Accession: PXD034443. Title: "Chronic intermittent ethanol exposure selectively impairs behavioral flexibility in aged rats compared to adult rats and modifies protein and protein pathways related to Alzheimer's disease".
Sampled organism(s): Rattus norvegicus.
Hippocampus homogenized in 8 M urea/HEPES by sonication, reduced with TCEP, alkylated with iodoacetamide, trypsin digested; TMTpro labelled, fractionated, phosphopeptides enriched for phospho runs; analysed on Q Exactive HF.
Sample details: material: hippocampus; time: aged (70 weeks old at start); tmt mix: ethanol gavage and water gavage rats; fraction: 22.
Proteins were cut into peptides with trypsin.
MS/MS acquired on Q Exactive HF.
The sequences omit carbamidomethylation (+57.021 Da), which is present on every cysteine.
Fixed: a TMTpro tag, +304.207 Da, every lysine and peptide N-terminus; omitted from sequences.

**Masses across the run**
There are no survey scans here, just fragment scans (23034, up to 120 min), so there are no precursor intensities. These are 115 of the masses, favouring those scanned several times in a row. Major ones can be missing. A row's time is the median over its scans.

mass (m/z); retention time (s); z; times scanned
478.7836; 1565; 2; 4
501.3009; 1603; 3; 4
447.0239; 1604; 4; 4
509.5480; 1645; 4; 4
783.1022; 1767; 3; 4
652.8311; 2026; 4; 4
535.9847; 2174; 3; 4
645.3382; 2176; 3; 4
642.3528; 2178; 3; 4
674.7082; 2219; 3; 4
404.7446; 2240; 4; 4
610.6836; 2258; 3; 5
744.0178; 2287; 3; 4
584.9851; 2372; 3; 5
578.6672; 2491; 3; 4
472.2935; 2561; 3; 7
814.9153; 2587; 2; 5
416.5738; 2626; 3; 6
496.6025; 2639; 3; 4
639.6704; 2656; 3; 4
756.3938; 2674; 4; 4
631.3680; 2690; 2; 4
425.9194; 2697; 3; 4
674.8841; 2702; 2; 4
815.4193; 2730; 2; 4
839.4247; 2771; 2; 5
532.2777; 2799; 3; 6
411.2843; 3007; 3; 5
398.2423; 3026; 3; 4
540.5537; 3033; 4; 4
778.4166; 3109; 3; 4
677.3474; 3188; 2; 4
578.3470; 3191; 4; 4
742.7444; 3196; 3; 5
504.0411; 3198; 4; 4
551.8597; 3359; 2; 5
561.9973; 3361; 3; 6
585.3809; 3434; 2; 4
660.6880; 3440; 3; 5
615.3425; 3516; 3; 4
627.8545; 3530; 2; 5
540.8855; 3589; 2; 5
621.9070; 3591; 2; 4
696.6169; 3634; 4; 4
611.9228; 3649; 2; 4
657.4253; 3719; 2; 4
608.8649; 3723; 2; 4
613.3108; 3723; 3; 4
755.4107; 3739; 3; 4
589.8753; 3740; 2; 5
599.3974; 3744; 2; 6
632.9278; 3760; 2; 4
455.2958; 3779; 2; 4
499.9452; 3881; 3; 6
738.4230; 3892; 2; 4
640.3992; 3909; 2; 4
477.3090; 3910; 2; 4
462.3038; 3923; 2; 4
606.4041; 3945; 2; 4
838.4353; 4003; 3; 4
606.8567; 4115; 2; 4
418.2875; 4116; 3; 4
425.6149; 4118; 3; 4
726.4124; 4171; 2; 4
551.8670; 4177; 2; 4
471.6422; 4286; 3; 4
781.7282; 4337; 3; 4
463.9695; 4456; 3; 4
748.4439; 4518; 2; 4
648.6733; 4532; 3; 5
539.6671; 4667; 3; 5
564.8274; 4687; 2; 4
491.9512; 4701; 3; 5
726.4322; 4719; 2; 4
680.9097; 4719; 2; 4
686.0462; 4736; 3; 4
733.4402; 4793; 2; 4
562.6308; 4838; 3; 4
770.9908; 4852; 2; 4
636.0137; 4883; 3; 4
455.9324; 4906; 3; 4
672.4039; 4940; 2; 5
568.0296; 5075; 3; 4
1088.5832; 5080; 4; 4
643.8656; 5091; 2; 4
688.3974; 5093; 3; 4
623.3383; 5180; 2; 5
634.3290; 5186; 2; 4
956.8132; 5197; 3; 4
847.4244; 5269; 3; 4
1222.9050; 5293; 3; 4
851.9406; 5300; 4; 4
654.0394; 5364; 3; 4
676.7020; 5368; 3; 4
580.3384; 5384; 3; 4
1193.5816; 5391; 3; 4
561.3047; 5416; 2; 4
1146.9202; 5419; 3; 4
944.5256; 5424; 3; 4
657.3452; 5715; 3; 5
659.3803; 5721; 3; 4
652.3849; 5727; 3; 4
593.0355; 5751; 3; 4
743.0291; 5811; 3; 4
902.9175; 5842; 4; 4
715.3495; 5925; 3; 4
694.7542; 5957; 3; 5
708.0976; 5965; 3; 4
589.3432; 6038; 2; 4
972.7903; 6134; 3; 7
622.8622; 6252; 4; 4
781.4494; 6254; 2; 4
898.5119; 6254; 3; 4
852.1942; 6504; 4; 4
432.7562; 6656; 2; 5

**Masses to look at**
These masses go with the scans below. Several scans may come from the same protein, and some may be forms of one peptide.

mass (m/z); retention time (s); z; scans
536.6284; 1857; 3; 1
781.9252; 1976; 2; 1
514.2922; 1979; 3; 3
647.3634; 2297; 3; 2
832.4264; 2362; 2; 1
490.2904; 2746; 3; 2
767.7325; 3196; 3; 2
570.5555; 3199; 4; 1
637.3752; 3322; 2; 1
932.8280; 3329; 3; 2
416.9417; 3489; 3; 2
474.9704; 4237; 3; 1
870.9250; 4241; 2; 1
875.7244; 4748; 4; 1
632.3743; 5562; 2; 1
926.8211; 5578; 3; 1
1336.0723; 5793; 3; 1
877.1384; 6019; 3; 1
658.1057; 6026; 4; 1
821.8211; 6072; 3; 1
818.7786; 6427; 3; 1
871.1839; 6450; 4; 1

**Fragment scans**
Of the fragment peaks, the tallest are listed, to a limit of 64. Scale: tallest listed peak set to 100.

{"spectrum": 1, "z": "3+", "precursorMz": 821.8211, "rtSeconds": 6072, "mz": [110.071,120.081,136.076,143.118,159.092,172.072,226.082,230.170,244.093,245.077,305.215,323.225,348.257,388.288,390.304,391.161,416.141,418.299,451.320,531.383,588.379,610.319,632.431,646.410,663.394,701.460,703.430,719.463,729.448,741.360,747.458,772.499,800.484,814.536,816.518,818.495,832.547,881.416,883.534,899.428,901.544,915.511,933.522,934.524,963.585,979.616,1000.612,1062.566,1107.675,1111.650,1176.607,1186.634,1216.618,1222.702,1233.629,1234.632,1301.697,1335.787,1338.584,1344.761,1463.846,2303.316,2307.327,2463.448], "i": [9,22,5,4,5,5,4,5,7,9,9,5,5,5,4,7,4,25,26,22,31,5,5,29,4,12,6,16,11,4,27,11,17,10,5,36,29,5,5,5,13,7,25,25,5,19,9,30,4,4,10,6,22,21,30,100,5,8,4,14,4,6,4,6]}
Peak assignments: 451.320 = y1+, 588.379 = y2+, 701.460 = y3+, 772.499 = y4+, 901.544 = y5+, 1000.612 = y6+, 418.299 = b1+, 531.383 = b2+, 632.431 = b3+, 719.463 = b4+, 832.547 = b5+, 979.616 = b6+, 1107.675 = b7+, 1222.702 = b8+, 1335.787 = b9+, 1463.846 = b10+, 883.534 = y5-H2O+, 1111.650 = y7-NH3+, 814.536 = b5-H2O+, 390.304 = a1+, 2463.448 = precursor+, 391.161 = int FQD, 110.071 = immonium H, 120.081 = immonium F, 305.215 = cleaved tag
Candidates:
- LLTSLFQDLQVEALHK - secure
Protein: E3 ubiquitin-protein ligase UBR4 (Ubr4, Q2TL32)

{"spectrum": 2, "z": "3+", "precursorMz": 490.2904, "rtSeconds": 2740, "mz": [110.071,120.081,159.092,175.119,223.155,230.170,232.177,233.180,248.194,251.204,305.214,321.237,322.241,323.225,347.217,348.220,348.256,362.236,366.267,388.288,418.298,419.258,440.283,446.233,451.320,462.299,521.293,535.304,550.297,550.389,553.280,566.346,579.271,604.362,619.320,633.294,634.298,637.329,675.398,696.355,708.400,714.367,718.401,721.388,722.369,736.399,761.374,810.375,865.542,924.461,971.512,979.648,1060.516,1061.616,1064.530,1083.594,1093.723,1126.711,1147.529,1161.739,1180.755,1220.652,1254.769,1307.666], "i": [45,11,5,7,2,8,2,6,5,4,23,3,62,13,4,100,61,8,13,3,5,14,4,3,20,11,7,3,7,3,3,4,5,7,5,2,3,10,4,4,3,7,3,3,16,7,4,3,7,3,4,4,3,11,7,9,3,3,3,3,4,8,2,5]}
Peak assignments: none made
Candidates: no peptide assigned

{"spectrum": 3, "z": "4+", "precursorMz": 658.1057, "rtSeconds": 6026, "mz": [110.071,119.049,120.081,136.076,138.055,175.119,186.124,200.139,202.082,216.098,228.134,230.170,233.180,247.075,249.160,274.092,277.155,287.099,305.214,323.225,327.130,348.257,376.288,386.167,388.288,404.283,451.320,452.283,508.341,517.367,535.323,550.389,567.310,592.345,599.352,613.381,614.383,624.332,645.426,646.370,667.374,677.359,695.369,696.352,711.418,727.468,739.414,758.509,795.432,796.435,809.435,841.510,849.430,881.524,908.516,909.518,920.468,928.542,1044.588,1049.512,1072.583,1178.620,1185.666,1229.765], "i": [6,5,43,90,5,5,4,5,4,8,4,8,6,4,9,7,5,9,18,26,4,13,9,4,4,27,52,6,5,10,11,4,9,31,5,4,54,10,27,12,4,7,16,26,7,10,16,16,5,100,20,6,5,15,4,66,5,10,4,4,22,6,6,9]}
Peak assignments: 451.320 = y1+, 614.383 = y2+, 727.468 = y3+, 841.510 = y4+, 928.542 = y5+, 404.283 = b1+, 535.323 = b2+, 592.345 = b3+, 739.414 = b4+, 796.435 = b5+, 909.518 = b6+, 1072.583 = b7+, 1185.666 = b8+, 376.288 = a1+, 711.418 = a4+, 881.524 = a6+, 1044.588 = a7+, 200.139 = int NI-CO, 202.082 = int SN, 228.134 = int NI, 247.075 = int MD, 249.160 = int LY-CO, 277.155 = int LY, 287.099 = int DGN, 386.167 = int DGNV, 120.081 = immonium F, 136.076 = immonium Y, 305.214 = cleaved tag
Candidates:
- VMGFGLYLMDGNVSNIYK - secure
Protein: Cytoplasmic FMR1-interacting protein (Cyfip2, D3ZX82)

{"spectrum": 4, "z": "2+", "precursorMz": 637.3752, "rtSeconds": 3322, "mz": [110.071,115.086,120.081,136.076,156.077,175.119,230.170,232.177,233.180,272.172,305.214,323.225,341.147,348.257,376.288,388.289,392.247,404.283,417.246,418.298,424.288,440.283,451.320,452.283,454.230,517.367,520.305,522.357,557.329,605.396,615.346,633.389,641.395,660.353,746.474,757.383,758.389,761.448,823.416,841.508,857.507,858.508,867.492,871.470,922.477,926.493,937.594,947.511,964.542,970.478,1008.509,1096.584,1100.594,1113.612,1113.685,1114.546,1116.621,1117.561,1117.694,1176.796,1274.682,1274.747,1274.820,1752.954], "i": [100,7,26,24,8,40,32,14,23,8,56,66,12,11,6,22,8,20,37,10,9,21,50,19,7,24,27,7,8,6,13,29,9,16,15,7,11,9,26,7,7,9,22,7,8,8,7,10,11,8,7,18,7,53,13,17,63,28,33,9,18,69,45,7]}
Peak assignments: 175.119 = y1+, 417.246 = y3+, 757.383 = y6+, 404.283 = b1+, 517.367 = b2+, 857.507 = b5+, 376.288 = a1+, 305.214 = cleaved tag
Candidates:
- VLPQDLER - probable
Protein: Surfeit 6 (Surf6, Q5BJZ4)

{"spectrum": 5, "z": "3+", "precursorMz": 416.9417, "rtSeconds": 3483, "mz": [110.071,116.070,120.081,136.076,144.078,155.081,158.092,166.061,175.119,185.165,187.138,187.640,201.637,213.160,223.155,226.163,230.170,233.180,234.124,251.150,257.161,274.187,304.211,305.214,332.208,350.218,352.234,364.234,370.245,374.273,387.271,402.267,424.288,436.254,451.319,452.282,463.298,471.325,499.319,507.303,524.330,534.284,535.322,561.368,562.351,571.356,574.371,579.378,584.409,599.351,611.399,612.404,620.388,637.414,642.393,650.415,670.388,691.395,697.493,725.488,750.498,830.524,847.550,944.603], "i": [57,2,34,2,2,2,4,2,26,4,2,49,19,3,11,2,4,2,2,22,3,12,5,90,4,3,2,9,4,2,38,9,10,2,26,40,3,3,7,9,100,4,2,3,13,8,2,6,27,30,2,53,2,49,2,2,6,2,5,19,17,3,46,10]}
Peak assignments: 175.119 = y1+, 274.187 = y2+, 387.271 = y3+, 524.330 = y4+, 637.414 = y5+, 750.498 = y6+, 847.550 = y7+, 402.267 = b1+, 499.319 = b2+, 612.404 = b3+, 725.488 = b4+, 158.092 = y1-NH3+, 257.161 = y2-NH3+, 370.245 = y3-NH3+, 507.303 = y4-NH3+, 620.388 = y5-NH3+, 830.524 = y7-NH3+, 374.273 = a1+, 471.325 = a2+, 584.409 = a3+, 697.493 = a4+, 185.165 = int LV-CO, 213.160 = int LV, 223.155 = int LH-CO, 251.150 = int LH, 350.218 = int HLV, 364.234 = int LLH, 574.371 = int PLLHL, 110.071 = immonium H, 305.214 = cleaved tag
Candidates:
- PPLLHLVR - secure
Protein: protein-tyrosine-phosphatase (Ptpn5, A0A0G2QC31)

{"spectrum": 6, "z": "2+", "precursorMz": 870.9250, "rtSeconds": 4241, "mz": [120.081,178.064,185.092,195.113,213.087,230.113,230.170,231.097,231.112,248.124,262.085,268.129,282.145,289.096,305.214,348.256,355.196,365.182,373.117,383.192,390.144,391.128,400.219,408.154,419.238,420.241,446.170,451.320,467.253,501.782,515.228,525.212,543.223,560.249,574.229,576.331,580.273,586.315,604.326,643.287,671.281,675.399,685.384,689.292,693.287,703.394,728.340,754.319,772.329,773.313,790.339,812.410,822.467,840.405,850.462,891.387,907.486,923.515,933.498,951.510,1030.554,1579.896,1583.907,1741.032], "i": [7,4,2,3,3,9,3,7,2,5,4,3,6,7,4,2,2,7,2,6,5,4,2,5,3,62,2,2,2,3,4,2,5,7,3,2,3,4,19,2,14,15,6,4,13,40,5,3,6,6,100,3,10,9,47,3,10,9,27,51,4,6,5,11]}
Peak assignments: 248.124 = y2+, 408.154 = y3+, 693.287 = y6+, 790.339 = y7+, 891.387 = y8+, 420.241 = b1+, 604.326 = b3+, 703.394 = b4+, 850.462 = b5+, 951.510 = b6+, 230.113 = y2-H2O+, 231.097 = y2-NH3+, 390.144 = y3-H2O+, 391.128 = y3-NH3+, 772.329 = y7-H2O+, 773.313 = y7-NH3+, 586.315 = b3-H2O+, 685.384 = b4-H2O+, 933.498 = b6-H2O+, 1030.554 = b7-H2O+, 576.331 = a3+, 675.399 = a4+, 822.467 = a5+, 923.515 = a6+, 185.092 = int PS, 195.113 = int PP, 262.085 = int TC, 282.145 = int PPS, 289.096 = int CQ, 383.192 = int TPPS, 446.170 = int PSTC, 543.223 = int PPSTC, 574.229 = int PSTCQ, 671.281 = int PPSTCQ, 120.081 = immonium F, 305.214 = cleaved tag
Candidates:
- DPSVFTPPSTCQT - secure
Protein: Mammalian ependymin-related protein 1 (Epdr1, Q5XII0)

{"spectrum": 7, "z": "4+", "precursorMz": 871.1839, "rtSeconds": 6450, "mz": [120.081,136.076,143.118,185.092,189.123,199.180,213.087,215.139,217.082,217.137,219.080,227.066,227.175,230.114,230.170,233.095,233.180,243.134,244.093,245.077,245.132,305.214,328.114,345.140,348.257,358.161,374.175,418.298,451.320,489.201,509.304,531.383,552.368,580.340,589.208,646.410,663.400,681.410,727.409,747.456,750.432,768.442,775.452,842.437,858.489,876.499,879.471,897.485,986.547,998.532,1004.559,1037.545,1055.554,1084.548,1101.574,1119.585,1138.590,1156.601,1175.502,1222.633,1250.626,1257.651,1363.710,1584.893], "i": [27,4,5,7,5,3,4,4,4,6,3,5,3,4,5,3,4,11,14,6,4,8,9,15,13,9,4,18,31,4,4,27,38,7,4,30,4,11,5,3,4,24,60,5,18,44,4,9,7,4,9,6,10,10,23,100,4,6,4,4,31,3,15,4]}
Peak assignments: 451.320 = y1+, 552.368 = y2+, 681.410 = y3+, 768.442 = y4+, 897.485 = y5+, 998.532 = y6+, 1055.554 = y7+, 1156.601 = y8+, 1257.651 = y9+, 418.298 = b1+, 531.383 = b2+, 646.410 = b3+, 775.452 = b4+, 876.499 = b5+, 1004.559 = b6+, 1119.585 = b7+, 1250.626 = b8+, 1363.710 = b9+, 663.400 = y3-H2O+, 750.432 = y4-H2O+, 879.471 = y5-H2O+, 1037.545 = y7-H2O+, 1138.590 = y8-H2O+, 858.489 = b5-H2O+, 986.547 = b6-H2O+, 1101.574 = b7-H2O+, 747.456 = a4+, 1222.633 = a8+, 199.180 = int LL-CO, 215.139 = int LE-CO, 217.082 = int ES, 217.137 = int ML-CO, 227.066 = int DE-H2O, 227.175 = int LL, 230.114 = int TQ, 233.095 = int MT, 243.134 = int LE, 244.093 = int QD, 245.077 = int DE, 245.132 = int ML, 345.140 = int TQD, 358.161 = int IDE, 374.175 = int LEM, 489.201 = int MLED, 305.214 = cleaved tag
Candidates:
- LIDETQDMLLEMLEDMTTGTESETK - secure
Protein: E3 ubiquitin-protein ligase UBR4 (Ubr4, Q2TL32)

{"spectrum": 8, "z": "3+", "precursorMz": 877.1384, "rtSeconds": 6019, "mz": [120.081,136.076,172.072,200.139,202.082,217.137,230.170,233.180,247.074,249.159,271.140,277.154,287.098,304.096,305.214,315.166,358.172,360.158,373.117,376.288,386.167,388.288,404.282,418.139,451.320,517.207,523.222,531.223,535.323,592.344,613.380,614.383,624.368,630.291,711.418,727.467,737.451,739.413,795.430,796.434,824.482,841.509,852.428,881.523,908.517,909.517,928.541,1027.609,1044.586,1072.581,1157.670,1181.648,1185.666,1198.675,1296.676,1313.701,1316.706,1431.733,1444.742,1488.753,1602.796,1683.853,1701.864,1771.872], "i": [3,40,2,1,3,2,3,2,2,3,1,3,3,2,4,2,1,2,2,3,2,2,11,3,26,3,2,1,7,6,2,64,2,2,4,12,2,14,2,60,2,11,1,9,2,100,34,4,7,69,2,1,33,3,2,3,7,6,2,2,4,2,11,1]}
The same neutral mass as scan 3, in a different charge state and at about the same time. The peaks in common include that scan's b6+, b7+, b8+, y1+, y2+, y3+, y4+ and y5+.
Peak assignments: 451.320 = y1+, 614.383 = y2+, 727.467 = y3+, 841.509 = y4+, 928.541 = y5+, 1027.609 = y6+, 1198.675 = y8+, 1313.701 = y9+, 1444.742 = y10+, 404.282 = b1+, 535.323 = b2+, 592.344 = b3+, 739.413 = b4+, 796.434 = b5+, 909.517 = b6+, 1072.581 = b7+, 1185.666 = b8+, 1316.706 = b9+, 1431.733 = b10+, 1488.753 = b11+, 1602.796 = b12+, 1701.864 = b13+, 824.482 = y4-NH3+, 1181.648 = y8-NH3+, 1296.676 = y9-NH3+, 852.428 = y12-NH3++, 1683.853 = b13-H2O+, 1771.872 = b14-NH3+, 376.288 = a1+, 711.418 = a4+, 881.523 = a6+, 1044.586 = a7+, 1157.670 = a8+, 172.072 = int GN, 202.082 = int SN, 247.074 = int MD, 249.159 = int LY-CO, 271.140 = int GNV, 277.154 = int LY, 287.098 = int DGN, 304.096 = int MDG, 315.166 = int SNI, 358.172 = int GNVS, 360.158 = int LMD, 386.167 = int DGNV, 418.139 = int MDGN, 523.222 = int YLMD, 120.081 = immonium F, 136.076 = immonium Y, 305.214 = cleaved tag
Candidates:
- VMGFGLYLMDGNVSNIYK - secure
Protein: Cytoplasmic FMR1-interacting protein (Cyfip2, D3ZX82)

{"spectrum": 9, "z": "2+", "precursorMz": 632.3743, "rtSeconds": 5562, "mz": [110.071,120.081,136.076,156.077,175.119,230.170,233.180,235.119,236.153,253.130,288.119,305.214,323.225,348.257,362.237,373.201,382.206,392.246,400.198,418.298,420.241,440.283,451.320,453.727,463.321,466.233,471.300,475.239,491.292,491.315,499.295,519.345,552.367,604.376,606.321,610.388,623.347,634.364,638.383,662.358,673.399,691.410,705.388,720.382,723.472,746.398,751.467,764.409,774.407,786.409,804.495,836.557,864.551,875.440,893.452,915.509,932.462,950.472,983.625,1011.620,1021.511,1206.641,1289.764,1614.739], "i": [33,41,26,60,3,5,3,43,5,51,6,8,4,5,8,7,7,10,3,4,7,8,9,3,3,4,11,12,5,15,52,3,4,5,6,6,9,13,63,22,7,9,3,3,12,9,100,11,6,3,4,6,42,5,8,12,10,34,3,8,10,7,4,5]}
Peak assignments: none made
Candidates: unknown

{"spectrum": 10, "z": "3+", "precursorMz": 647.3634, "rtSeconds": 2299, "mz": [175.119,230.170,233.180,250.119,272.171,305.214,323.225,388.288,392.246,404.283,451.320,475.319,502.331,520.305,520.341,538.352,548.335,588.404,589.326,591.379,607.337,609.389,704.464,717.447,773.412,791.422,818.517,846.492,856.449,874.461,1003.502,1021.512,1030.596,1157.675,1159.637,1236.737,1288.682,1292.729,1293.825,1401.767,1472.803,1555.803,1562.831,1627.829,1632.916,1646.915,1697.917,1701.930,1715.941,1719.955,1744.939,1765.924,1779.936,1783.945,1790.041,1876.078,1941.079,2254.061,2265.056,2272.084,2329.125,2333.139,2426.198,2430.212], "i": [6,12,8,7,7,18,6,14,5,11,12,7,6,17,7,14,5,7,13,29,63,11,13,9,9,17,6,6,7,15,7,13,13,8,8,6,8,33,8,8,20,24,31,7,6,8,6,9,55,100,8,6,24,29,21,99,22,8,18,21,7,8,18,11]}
Peak assignments: 175.119 = y1+, 272.171 = y2+, 818.517 = y4+, 404.283 = b1+, 475.319 = b2+, 588.404 = b3+, 717.447 = b4+, 846.492 = b5+, 1030.596 = y6-CH4SO+, 1159.637 = y7-CH4SO+, 1288.682 = y8-CH4SO+, 1401.767 = y9-CH4SO+, 1472.803 = y10-CH4SO+, 305.214 = cleaved tag
Candidates:
- VALEEM(ox)ENKPR - probable
Protein: E3 ubiquitin-protein ligase UBR4 (Ubr4, Q2TL32)

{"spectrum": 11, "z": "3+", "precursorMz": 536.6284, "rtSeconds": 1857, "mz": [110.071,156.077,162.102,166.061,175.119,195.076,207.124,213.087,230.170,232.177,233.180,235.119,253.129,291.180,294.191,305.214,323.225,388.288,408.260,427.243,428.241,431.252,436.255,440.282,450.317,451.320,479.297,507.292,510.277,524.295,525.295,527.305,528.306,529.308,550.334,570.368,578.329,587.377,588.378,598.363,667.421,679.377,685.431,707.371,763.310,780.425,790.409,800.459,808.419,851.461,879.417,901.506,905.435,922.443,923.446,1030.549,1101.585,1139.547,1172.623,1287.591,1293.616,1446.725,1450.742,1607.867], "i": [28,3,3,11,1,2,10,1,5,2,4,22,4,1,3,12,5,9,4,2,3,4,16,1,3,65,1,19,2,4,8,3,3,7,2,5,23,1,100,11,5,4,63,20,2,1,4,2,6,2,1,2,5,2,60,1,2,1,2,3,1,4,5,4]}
Peak assignments: 451.320 = y1+, 588.378 = y2+, 685.431 = y3+, 800.459 = y4+, 901.506 = y5+, 1030.549 = y6+, 1101.585 = y7+, 1172.623 = y8+, 436.255 = b1+, 507.292 = b2+, 578.329 = b3+, 707.371 = b4+, 808.419 = b5+, 923.446 = b6+, 570.368 = y2-H2O+, 667.421 = y3-H2O+, 790.409 = b5-H2O+, 905.435 = b6-H2O+, 1139.547 = b8-H2O+, 408.260 = a1+, 479.297 = a2+, 550.334 = a3+, 679.377 = a4+, 780.425 = a5+, 1607.867 = precursor+, 207.124 = int PH-CO, 213.087 = int DP, 235.119 = int PH, 110.071 = immonium H, 305.214 = cleaved tag
Candidates:
- MAAETDPHK - secure
Protein: E3 ubiquitin-protein ligase UBR4 (Ubr4, Q2TL32)

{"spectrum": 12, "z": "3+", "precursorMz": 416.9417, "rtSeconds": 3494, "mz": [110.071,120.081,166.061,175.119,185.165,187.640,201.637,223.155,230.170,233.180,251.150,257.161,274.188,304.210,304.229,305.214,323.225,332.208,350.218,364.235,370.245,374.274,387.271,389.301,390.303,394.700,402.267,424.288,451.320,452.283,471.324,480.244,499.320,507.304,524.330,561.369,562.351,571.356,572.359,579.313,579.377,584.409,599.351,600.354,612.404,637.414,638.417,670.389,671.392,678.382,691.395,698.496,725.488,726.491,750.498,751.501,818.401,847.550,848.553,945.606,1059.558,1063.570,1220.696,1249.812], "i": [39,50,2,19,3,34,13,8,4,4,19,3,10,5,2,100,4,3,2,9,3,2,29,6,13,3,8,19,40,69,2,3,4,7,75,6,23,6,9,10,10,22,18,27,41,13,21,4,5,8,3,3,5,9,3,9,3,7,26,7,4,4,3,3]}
Same precursor as scan 5 and at about the same time. The peaks in common include scan 5's b4+, y1+, y2+, y3+, y4+, y5+, y6+ and y7+.
Peak assignments: 175.119 = y1+, 274.188 = y2+, 387.271 = y3+, 524.330 = y4+, 637.414 = y5+, 750.498 = y6+, 847.550 = y7+, 402.267 = b1+, 499.320 = b2+, 612.404 = b3+, 725.488 = b4+, 257.161 = y2-NH3+, 370.245 = y3-NH3+, 507.304 = y4-NH3+, 374.274 = a1+, 471.324 = a2+, 584.409 = a3+, 350.218 = int HLV, 364.235 = int LLH, 110.071 = immonium H, 305.214 = cleaved tag
Candidates:
- PPLLHLVR - secure
Protein: protein-tyrosine-phosphatase (Ptpn5, A0A0G2QC31)

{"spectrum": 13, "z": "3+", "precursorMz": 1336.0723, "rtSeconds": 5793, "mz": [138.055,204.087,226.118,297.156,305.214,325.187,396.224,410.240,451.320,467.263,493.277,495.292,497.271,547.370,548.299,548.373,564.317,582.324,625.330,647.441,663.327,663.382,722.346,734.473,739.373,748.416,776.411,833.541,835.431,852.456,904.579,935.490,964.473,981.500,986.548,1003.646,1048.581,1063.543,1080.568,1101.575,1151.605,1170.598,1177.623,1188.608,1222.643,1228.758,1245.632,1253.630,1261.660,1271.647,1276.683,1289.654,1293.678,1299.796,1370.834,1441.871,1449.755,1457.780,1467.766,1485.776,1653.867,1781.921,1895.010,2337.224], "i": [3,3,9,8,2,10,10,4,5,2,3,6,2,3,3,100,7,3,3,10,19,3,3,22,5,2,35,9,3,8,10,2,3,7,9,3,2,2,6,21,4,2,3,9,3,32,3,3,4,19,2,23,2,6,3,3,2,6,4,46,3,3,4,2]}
Peak assignments: 451.320 = y1+, 548.373 = y2+, 647.441 = y3+, 734.473 = y4+, 833.541 = y5+, 904.579 = y6+, 1003.646 = y7+, 1228.758 = y9+, 1299.796 = y10+, 1370.834 = y11+, 1441.871 = y12+, 548.299 = b3+, 663.327 = b4+, 776.411 = b5+, 986.548 = b7+, 1101.575 = b8+, 1188.608 = b9+, 1289.654 = b10+, 1485.776 = b12+, 1653.867 = b14+, 1781.921 = b15+, 1895.010 = b16+, 2337.224 = b20+, 1170.598 = b9-H2O+, 1271.647 = b10-H2O+, 1467.766 = b12-H2O+, 748.416 = a5+, 1261.660 = a10+, 1457.780 = a12+, 226.118 = int PQ, 297.156 = int PAQ, 325.187 = int PQV, 396.224 = int VPAQ, 410.240 = int PAQL, 493.277 = int PVPAQ, 495.292 = int PQVAV, 497.271 = int PAQLS, 582.324 = int PQVAVS, 625.330 = int PAQLSQ, 305.214 = cleaved tag
Candidates:
- GGEDLPLDSTPVPAQLSQNLEVAAAPQVAVSVPK - secure
Protein: Eukaryotic translation initiation factor 4 gamma 1 (Eif4g1, D3ZU13)

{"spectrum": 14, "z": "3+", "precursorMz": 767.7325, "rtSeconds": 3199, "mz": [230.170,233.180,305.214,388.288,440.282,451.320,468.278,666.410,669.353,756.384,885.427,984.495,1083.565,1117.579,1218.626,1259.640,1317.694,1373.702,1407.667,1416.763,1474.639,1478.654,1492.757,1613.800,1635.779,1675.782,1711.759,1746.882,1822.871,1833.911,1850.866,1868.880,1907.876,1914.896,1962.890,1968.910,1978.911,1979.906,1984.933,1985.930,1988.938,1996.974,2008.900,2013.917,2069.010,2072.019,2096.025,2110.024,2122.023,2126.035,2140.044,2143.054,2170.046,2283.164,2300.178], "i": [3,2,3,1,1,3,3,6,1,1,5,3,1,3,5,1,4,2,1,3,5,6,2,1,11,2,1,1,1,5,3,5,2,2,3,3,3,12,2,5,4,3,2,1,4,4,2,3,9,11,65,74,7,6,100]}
Peak assignments: 451.320 = y1+, 666.410 = y3+, 1117.579 = y8+, 1218.626 = y9+, 1317.694 = y10+, 1416.763 = y11+, 1746.882 = y14+, 1833.911 = y15+, 468.278 = b1+, 669.353 = b3+, 756.384 = b4+, 885.427 = b5+, 984.495 = b6+, 1083.565 = b7+, 1635.779 = b13+, 1850.866 = b15+, 440.282 = a1+, 1822.871 = a15+, 305.214 = cleaved tag
Candidates:
- YSNSEVVTGSGLDSQK and a sodium ion in place of a proton (+21.982 Da), position not fixed by the fragments - uncertain
Protein: Cytoplasmic FMR1-interacting protein (Cyfip2, D3ZX82), if the peptide is right

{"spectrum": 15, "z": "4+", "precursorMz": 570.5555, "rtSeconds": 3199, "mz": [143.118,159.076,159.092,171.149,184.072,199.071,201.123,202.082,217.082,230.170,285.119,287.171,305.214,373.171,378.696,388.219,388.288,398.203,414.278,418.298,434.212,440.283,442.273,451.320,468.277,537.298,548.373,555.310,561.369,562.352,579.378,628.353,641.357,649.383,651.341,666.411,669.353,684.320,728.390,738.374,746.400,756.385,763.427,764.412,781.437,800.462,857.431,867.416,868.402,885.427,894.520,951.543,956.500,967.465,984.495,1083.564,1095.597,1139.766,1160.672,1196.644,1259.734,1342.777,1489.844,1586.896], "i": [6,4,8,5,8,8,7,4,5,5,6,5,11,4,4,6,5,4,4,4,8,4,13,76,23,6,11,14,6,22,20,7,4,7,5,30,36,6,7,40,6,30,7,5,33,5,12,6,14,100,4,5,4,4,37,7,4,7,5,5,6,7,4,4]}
Peak assignments: 451.320 = y1+, 579.378 = y2+, 666.411 = y3+, 781.437 = y4+, 894.520 = y5+, 951.543 = y6+, 1095.597 = y8+, 1196.644 = y9+, 468.277 = b1+, 555.310 = b2+, 669.353 = b3+, 756.385 = b4+, 885.427 = b5+, 984.495 = b6+, 1083.564 = b7+, 561.369 = y2-H2O+, 562.352 = y2-NH3+, 649.383 = y3-NH3+, 763.427 = y4-H2O+, 764.412 = y4-NH3+, 537.298 = b2-H2O+, 651.341 = b3-H2O+, 738.374 = b4-H2O+, 867.416 = b5-H2O+, 868.402 = b5-NH3+, 967.465 = b6-NH3+, 440.283 = a1+, 641.357 = a3+, 728.390 = a4+, 857.431 = a5+, 956.500 = a6+, 159.076 = int TG, 184.072 = int SN-H2O, 199.071 = int SE-H2O, 201.123 = int VT, 202.082 = int SN, 217.082 = int SE, 373.171 = int SGLD, 305.214 = cleaved tag
Candidates:
- YSNSEVVTGSGLDSQK - secure
Protein: Cytoplasmic FMR1-interacting protein (Cyfip2, D3ZX82)

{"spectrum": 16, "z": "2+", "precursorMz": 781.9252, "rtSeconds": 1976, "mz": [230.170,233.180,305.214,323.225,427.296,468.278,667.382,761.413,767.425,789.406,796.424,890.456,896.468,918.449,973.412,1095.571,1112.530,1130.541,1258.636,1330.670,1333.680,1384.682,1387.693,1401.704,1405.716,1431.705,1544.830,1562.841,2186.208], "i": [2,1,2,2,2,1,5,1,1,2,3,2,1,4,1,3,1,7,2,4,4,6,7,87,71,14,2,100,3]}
Peak assignments: 796.424 = y4+, 1095.571 = y7+, 468.278 = b1+, 767.425 = b4+, 918.449 = b5+, 1112.530 = b7+, 890.456 = a5+, 1562.841 = precursor+, 305.214 = cleaved tag
Candidates:
- YGIEEHGK + a sodium ion in place of a proton (+21.982 Da) (site open) - uncertain
Protein: Gap junction alpha-1 protein (Gja1, P08050), if the peptide is right

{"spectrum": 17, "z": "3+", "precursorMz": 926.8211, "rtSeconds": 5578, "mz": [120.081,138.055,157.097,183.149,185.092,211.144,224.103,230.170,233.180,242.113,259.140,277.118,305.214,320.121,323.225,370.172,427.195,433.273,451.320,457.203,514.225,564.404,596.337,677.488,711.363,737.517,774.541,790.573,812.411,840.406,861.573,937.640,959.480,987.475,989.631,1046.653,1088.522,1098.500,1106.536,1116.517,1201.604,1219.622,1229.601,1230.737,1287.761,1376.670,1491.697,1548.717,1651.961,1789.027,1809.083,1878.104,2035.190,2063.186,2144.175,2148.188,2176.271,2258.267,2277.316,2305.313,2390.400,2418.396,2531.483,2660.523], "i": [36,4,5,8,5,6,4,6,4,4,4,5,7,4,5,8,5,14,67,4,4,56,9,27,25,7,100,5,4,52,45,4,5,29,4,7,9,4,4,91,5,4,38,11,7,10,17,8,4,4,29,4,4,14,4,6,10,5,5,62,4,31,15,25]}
Peak assignments: 451.320 = y1+, 564.404 = y2+, 677.488 = y3+, 774.541 = y4+, 861.573 = y5+, 989.631 = y6+, 1046.653 = y7+, 1230.737 = y9+, 1287.761 = y10+, 433.273 = b1+, 596.337 = b2+, 711.363 = b3+, 840.406 = b4+, 987.475 = b5+, 1116.517 = b6+, 1229.601 = b7+, 1376.670 = b8+, 1491.697 = b9+, 1548.717 = b10+, 1098.500 = b6-H2O+, 812.411 = a4+, 959.480 = a5+, 1088.522 = a6+, 1201.604 = a7+, 157.097 = int PS-CO, 183.149 = int PL-CO, 185.092 = int PS, 211.144 = int PL, 224.103 = int GPS-H2O, 242.113 = int GPS, 277.118 = int EF, 370.172 = int PSGQ, 457.203 = int PSGQS, 120.081 = immonium F, 305.214 = cleaved tag
Candidates:
- QYDEFEIFDGPSGQSPLLK - secure
Protein: CUB and Sushi multiple domains 2 (Csmd2, A0ABK0LJ80)

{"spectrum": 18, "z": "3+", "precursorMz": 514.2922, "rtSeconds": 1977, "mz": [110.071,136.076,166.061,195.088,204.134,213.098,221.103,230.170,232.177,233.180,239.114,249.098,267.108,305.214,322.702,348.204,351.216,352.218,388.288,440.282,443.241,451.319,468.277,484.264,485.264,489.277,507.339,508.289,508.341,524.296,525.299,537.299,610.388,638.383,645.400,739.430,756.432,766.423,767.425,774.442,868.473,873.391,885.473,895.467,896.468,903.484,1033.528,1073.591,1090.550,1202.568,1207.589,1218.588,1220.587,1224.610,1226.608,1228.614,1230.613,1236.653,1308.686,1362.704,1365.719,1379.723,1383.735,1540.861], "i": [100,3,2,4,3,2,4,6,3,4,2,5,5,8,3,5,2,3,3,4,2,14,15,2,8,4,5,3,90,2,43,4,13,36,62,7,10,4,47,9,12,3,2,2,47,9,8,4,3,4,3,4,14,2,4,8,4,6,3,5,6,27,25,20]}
Peak assignments: 451.319 = y1+, 508.341 = y2+, 645.400 = y3+, 774.442 = y4+, 903.484 = y5+, 1073.591 = y7+, 537.299 = y7++, 468.277 = b1+, 525.299 = b2+, 638.383 = b3+, 767.425 = b4+, 896.468 = b5+, 1033.528 = b6+, 1090.550 = b7+, 756.432 = y4-H2O+, 885.473 = y5-H2O+, 443.241 = y5-H2O++, 440.282 = a1+, 610.388 = a3+, 739.430 = a4+, 868.473 = a5+, 508.289 = precursor-H2O+++, 1540.861 = precursor+, 195.088 = int HG, 239.114 = int EH-CO, 249.098 = int EH-H2O, 267.108 = int EH, 110.071 = immonium H, 136.076 = immonium Y, 305.214 = cleaved tag
Candidates:
- YGIEEHGK - secure
Protein: Gap junction alpha-1 protein (Gja1, P08050)

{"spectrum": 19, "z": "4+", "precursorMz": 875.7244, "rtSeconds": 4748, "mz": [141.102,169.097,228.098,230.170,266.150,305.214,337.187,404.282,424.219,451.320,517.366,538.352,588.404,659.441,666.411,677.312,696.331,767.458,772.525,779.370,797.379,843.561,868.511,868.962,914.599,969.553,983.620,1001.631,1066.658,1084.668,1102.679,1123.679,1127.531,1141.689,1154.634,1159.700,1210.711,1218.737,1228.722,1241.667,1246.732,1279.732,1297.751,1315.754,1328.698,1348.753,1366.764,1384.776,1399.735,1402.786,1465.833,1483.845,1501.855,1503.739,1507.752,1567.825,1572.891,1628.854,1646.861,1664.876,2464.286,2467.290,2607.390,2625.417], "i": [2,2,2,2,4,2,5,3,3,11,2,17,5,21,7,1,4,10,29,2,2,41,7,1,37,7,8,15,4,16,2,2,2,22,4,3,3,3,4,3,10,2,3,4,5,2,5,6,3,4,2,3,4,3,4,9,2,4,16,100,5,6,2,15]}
Peak assignments: 451.320 = y1+, 538.352 = y2+, 666.411 = y3+, 767.458 = y4+, 868.511 = y5+, 969.553 = y6+, 1154.634 = y8+, 1241.667 = y9+, 1328.698 = y10+, 1399.735 = y11+, 1567.825 = y13+, 1664.876 = y14+, 404.282 = b1+, 517.366 = b2+, 588.404 = b3+, 659.441 = b4+, 772.525 = b5+, 843.561 = b6+, 914.599 = b7+, 1001.631 = b8+, 1102.679 = b9+, 1159.700 = b10+, 1246.732 = b11+, 1646.861 = y14-H2O+, 983.620 = b8-H2O+, 1084.668 = b9-H2O+, 1141.689 = b10-H2O+, 1228.722 = b11-H2O+, 1315.754 = b12-H2O+, 1402.786 = b13-H2O+, 1501.855 = b14-H2O+, 1572.891 = b15-H2O+, 1218.737 = a11+, 141.102 = int AP-CO, 169.097 = int AP, 266.150 = int APP, 337.187 = int APPA, 424.219 = int PPAAS, 305.214 = cleaved tag
Candidates:
- VLAALAASTGSSSVASSAPPAASSGQTTTQSK - secure
Protein: E3 ubiquitin-protein ligase UBR4 (Ubr4, Q2TL32)

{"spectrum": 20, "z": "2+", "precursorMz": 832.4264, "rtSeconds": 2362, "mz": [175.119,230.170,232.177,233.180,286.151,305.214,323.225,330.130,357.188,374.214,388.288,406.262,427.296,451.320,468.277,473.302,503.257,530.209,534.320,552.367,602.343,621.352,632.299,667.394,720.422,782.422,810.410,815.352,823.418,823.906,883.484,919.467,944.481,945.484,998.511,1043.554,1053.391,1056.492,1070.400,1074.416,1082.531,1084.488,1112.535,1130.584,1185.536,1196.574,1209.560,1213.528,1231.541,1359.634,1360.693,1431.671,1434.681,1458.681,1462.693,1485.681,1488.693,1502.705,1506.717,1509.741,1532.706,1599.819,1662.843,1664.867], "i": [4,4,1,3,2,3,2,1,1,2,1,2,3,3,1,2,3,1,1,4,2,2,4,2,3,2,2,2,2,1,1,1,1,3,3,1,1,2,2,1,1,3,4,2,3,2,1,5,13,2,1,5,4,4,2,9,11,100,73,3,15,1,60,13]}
Peak assignments: 451.320 = y1+, 919.467 = y5+, 1082.531 = y6+, 1196.574 = y7+, 468.277 = b1+, 1084.488 = b6+, 1213.528 = b7+, 1056.492 = a6+, 1185.536 = a7+, 823.418 = precursor-H2O++, 823.906 = precursor-NH3++, 305.214 = cleaved tag
Candidates:
- YNYTSEEK with a sodium ion in place of a proton (+21.982 Da); the site is not settled - uncertain
Protein: Cytoplasmic FMR1-interacting protein (Cyfip2, D3ZX82), if the peptide is right

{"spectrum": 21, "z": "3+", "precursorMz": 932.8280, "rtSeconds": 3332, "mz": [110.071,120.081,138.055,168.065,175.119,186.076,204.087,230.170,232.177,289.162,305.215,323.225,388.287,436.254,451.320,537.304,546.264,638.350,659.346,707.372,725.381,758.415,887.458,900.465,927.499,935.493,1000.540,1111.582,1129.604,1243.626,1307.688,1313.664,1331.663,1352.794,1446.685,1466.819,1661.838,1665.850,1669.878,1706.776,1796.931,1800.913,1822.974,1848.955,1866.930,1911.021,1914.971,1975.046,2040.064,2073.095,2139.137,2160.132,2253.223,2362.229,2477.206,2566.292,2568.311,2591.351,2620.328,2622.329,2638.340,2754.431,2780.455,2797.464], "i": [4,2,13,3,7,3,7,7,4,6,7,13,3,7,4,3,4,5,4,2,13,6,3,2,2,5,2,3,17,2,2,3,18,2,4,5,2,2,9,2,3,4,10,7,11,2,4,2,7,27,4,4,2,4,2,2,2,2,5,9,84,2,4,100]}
Peak assignments: 175.119 = y1+, 289.162 = y2+, 546.264 = y4+, 659.346 = y5+, 758.415 = y6+, 887.458 = y7+, 1000.540 = y8+, 1243.626 = y10+, 1975.046 = y14+, 436.254 = b1+, 537.304 = b2+, 638.350 = b3+, 725.381 = b4+, 1466.819 = b8+, 1796.931 = b11+, 1111.582 = y9-NH3+, 707.372 = b4-H2O+, 2362.229 = b16-NH3+, 305.215 = cleaved tag
Candidates:
- MTTSPPKDSDQLEVIQENR - secure
Protein: E3 ubiquitin-protein ligase UBR4 (Ubr4, Q2TL32)

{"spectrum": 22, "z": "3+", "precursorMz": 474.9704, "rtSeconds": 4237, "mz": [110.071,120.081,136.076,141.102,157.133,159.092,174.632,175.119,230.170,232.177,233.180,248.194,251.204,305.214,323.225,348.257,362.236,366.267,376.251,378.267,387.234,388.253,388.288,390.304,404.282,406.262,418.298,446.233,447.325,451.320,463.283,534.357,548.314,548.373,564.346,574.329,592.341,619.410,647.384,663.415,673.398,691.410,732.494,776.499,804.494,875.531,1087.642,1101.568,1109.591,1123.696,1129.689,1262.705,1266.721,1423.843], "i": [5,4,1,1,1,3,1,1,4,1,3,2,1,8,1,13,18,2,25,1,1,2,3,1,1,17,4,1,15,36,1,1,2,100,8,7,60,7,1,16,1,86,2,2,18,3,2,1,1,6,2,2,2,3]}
Peak assignments: 451.320 = y1+, 548.373 = y2+, 619.410 = y3+, 732.494 = y4+, 406.262 = b1+, 592.341 = b2+, 691.410 = b3+, 804.494 = b4+, 875.531 = b5+, 574.329 = b2-H2O+, 673.398 = b3-H2O+, 378.267 = a1+, 564.346 = a2+, 663.415 = a3+, 776.499 = a4+, 159.092 = immonium W, 305.214 = cleaved tag
Candidates:
- TWVLAPK - probable
Protein: Gamma-aminobutyric acid receptor subunit gamma-1 (Gabrg1, P23574)

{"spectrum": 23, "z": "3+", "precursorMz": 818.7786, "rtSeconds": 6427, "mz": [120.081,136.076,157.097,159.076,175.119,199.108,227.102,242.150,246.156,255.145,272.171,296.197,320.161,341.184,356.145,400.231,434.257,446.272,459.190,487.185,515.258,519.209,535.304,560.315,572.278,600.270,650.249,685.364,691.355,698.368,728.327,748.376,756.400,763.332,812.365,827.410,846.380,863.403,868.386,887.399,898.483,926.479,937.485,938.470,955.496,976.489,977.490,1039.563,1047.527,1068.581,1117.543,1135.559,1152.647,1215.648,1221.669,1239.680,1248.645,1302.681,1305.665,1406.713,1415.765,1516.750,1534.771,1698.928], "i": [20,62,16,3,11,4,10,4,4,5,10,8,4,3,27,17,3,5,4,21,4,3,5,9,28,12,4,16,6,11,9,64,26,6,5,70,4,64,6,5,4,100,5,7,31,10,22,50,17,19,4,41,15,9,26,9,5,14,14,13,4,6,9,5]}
Peak assignments: 175.119 = y1+, 272.171 = y2+, 400.231 = y3+, 515.258 = y4+, 572.278 = y5+, 685.364 = y6+, 756.400 = y7+, 955.496 = y9+, 1068.581 = y10+, 1215.648 = y11+, 1302.681 = y12+, 1415.765 = y13+, 434.257 = b1+, 535.304 = b2+, 698.368 = b3+, 827.410 = b4+, 926.479 = b5+, 1039.563 = b6+, 1152.647 = b7+, 1239.680 = b8+, 1698.928 = b12+, 255.145 = y2-NH3+, 937.485 = y9-H2O+, 938.470 = y9-NH3+, 1221.669 = b8-H2O+, 898.483 = a5+, 242.150 = int IQ, 120.081 = immonium F, 136.076 = immonium Y
Candidates:
- ETYEVLLSFIQAALGDQPR - secure
Protein: U5 small nuclear ribonucleoprotein 200 kDa helicase (Snrnp200, F1LNJ2)

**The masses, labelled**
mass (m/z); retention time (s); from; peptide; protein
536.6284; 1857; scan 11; MAAETDPHK; Ubr4
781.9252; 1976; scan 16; YGIEEHGK and a sodium ion in place of a proton (+21.982 Da), position not fixed by the fragments (only a guess); Gja1, if the peptide is right
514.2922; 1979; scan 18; YGIEEHGK; Gja1
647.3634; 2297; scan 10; VALEEM(ox)ENKPR; Ubr4
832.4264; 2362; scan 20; YNYTSEEK and a sodium ion in place of a proton (+21.982 Da), position not fixed by the fragments (only a guess); Cyfip2, if the peptide is right
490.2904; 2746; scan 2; no label; -
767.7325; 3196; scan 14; YSNSEVVTGSGLDSQK plus a sodium ion in place of a proton (+21.982 Da), site not determined (only a guess); Cyfip2, if the peptide is right
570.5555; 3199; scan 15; YSNSEVVTGSGLDSQK; Cyfip2
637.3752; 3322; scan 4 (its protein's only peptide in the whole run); VLPQDLER; Surf6 (rests on one peptide)
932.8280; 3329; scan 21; MTTSPPKDSDQLEVIQENR; Ubr4
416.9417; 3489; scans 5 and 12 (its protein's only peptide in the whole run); PPLLHLVR; Ptpn5 (rests on one peptide)
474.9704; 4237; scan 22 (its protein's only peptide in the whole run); TWVLAPK; Gabrg1 (rests on one peptide)
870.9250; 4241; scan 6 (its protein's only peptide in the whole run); DPSVFTPPSTCQT; Epdr1 (rests on one peptide)
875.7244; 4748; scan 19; VLAALAASTGSSSVASSAPPAASSGQTTTQSK; Ubr4
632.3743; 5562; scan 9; no label; -
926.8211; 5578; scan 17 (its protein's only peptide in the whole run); QYDEFEIFDGPSGQSPLLK; Csmd2 (rests on one peptide)
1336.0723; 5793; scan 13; GGEDLPLDSTPVPAQLSQNLEVAAAPQVAVSVPK; Eif4g1
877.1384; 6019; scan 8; VMGFGLYLMDGNVSNIYK; Cyfip2
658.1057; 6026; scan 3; VMGFGLYLMDGNVSNIYK; Cyfip2
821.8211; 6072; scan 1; LLTSLFQDLQVEALHK; Ubr4
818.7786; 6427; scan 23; ETYEVLLSFIQAALGDQPR; Snrnp200
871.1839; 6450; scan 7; LIDETQDMLLEMLEDMTTGTESETK; Ubr4

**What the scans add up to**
- Scans 1, 7, 10, 11, 19 and 21: 6 peptides of E3 ubiquitin-protein ligase UBR4 (Ubr4, Q2TL32). These scans cover residues 483-498, 1143-1151, 1472-1490, 3344-3375, 4294-4318 and 4873-4883 of its 5194 residues.
- Scans 3, 8 and 15: 2 peptides of Cytoplasmic FMR1-interacting protein (Cyfip2, D3ZX82). These scans cover residues 290-307 and 390-405 of its 1277 residues. Scans 14 and 20 may belong here too.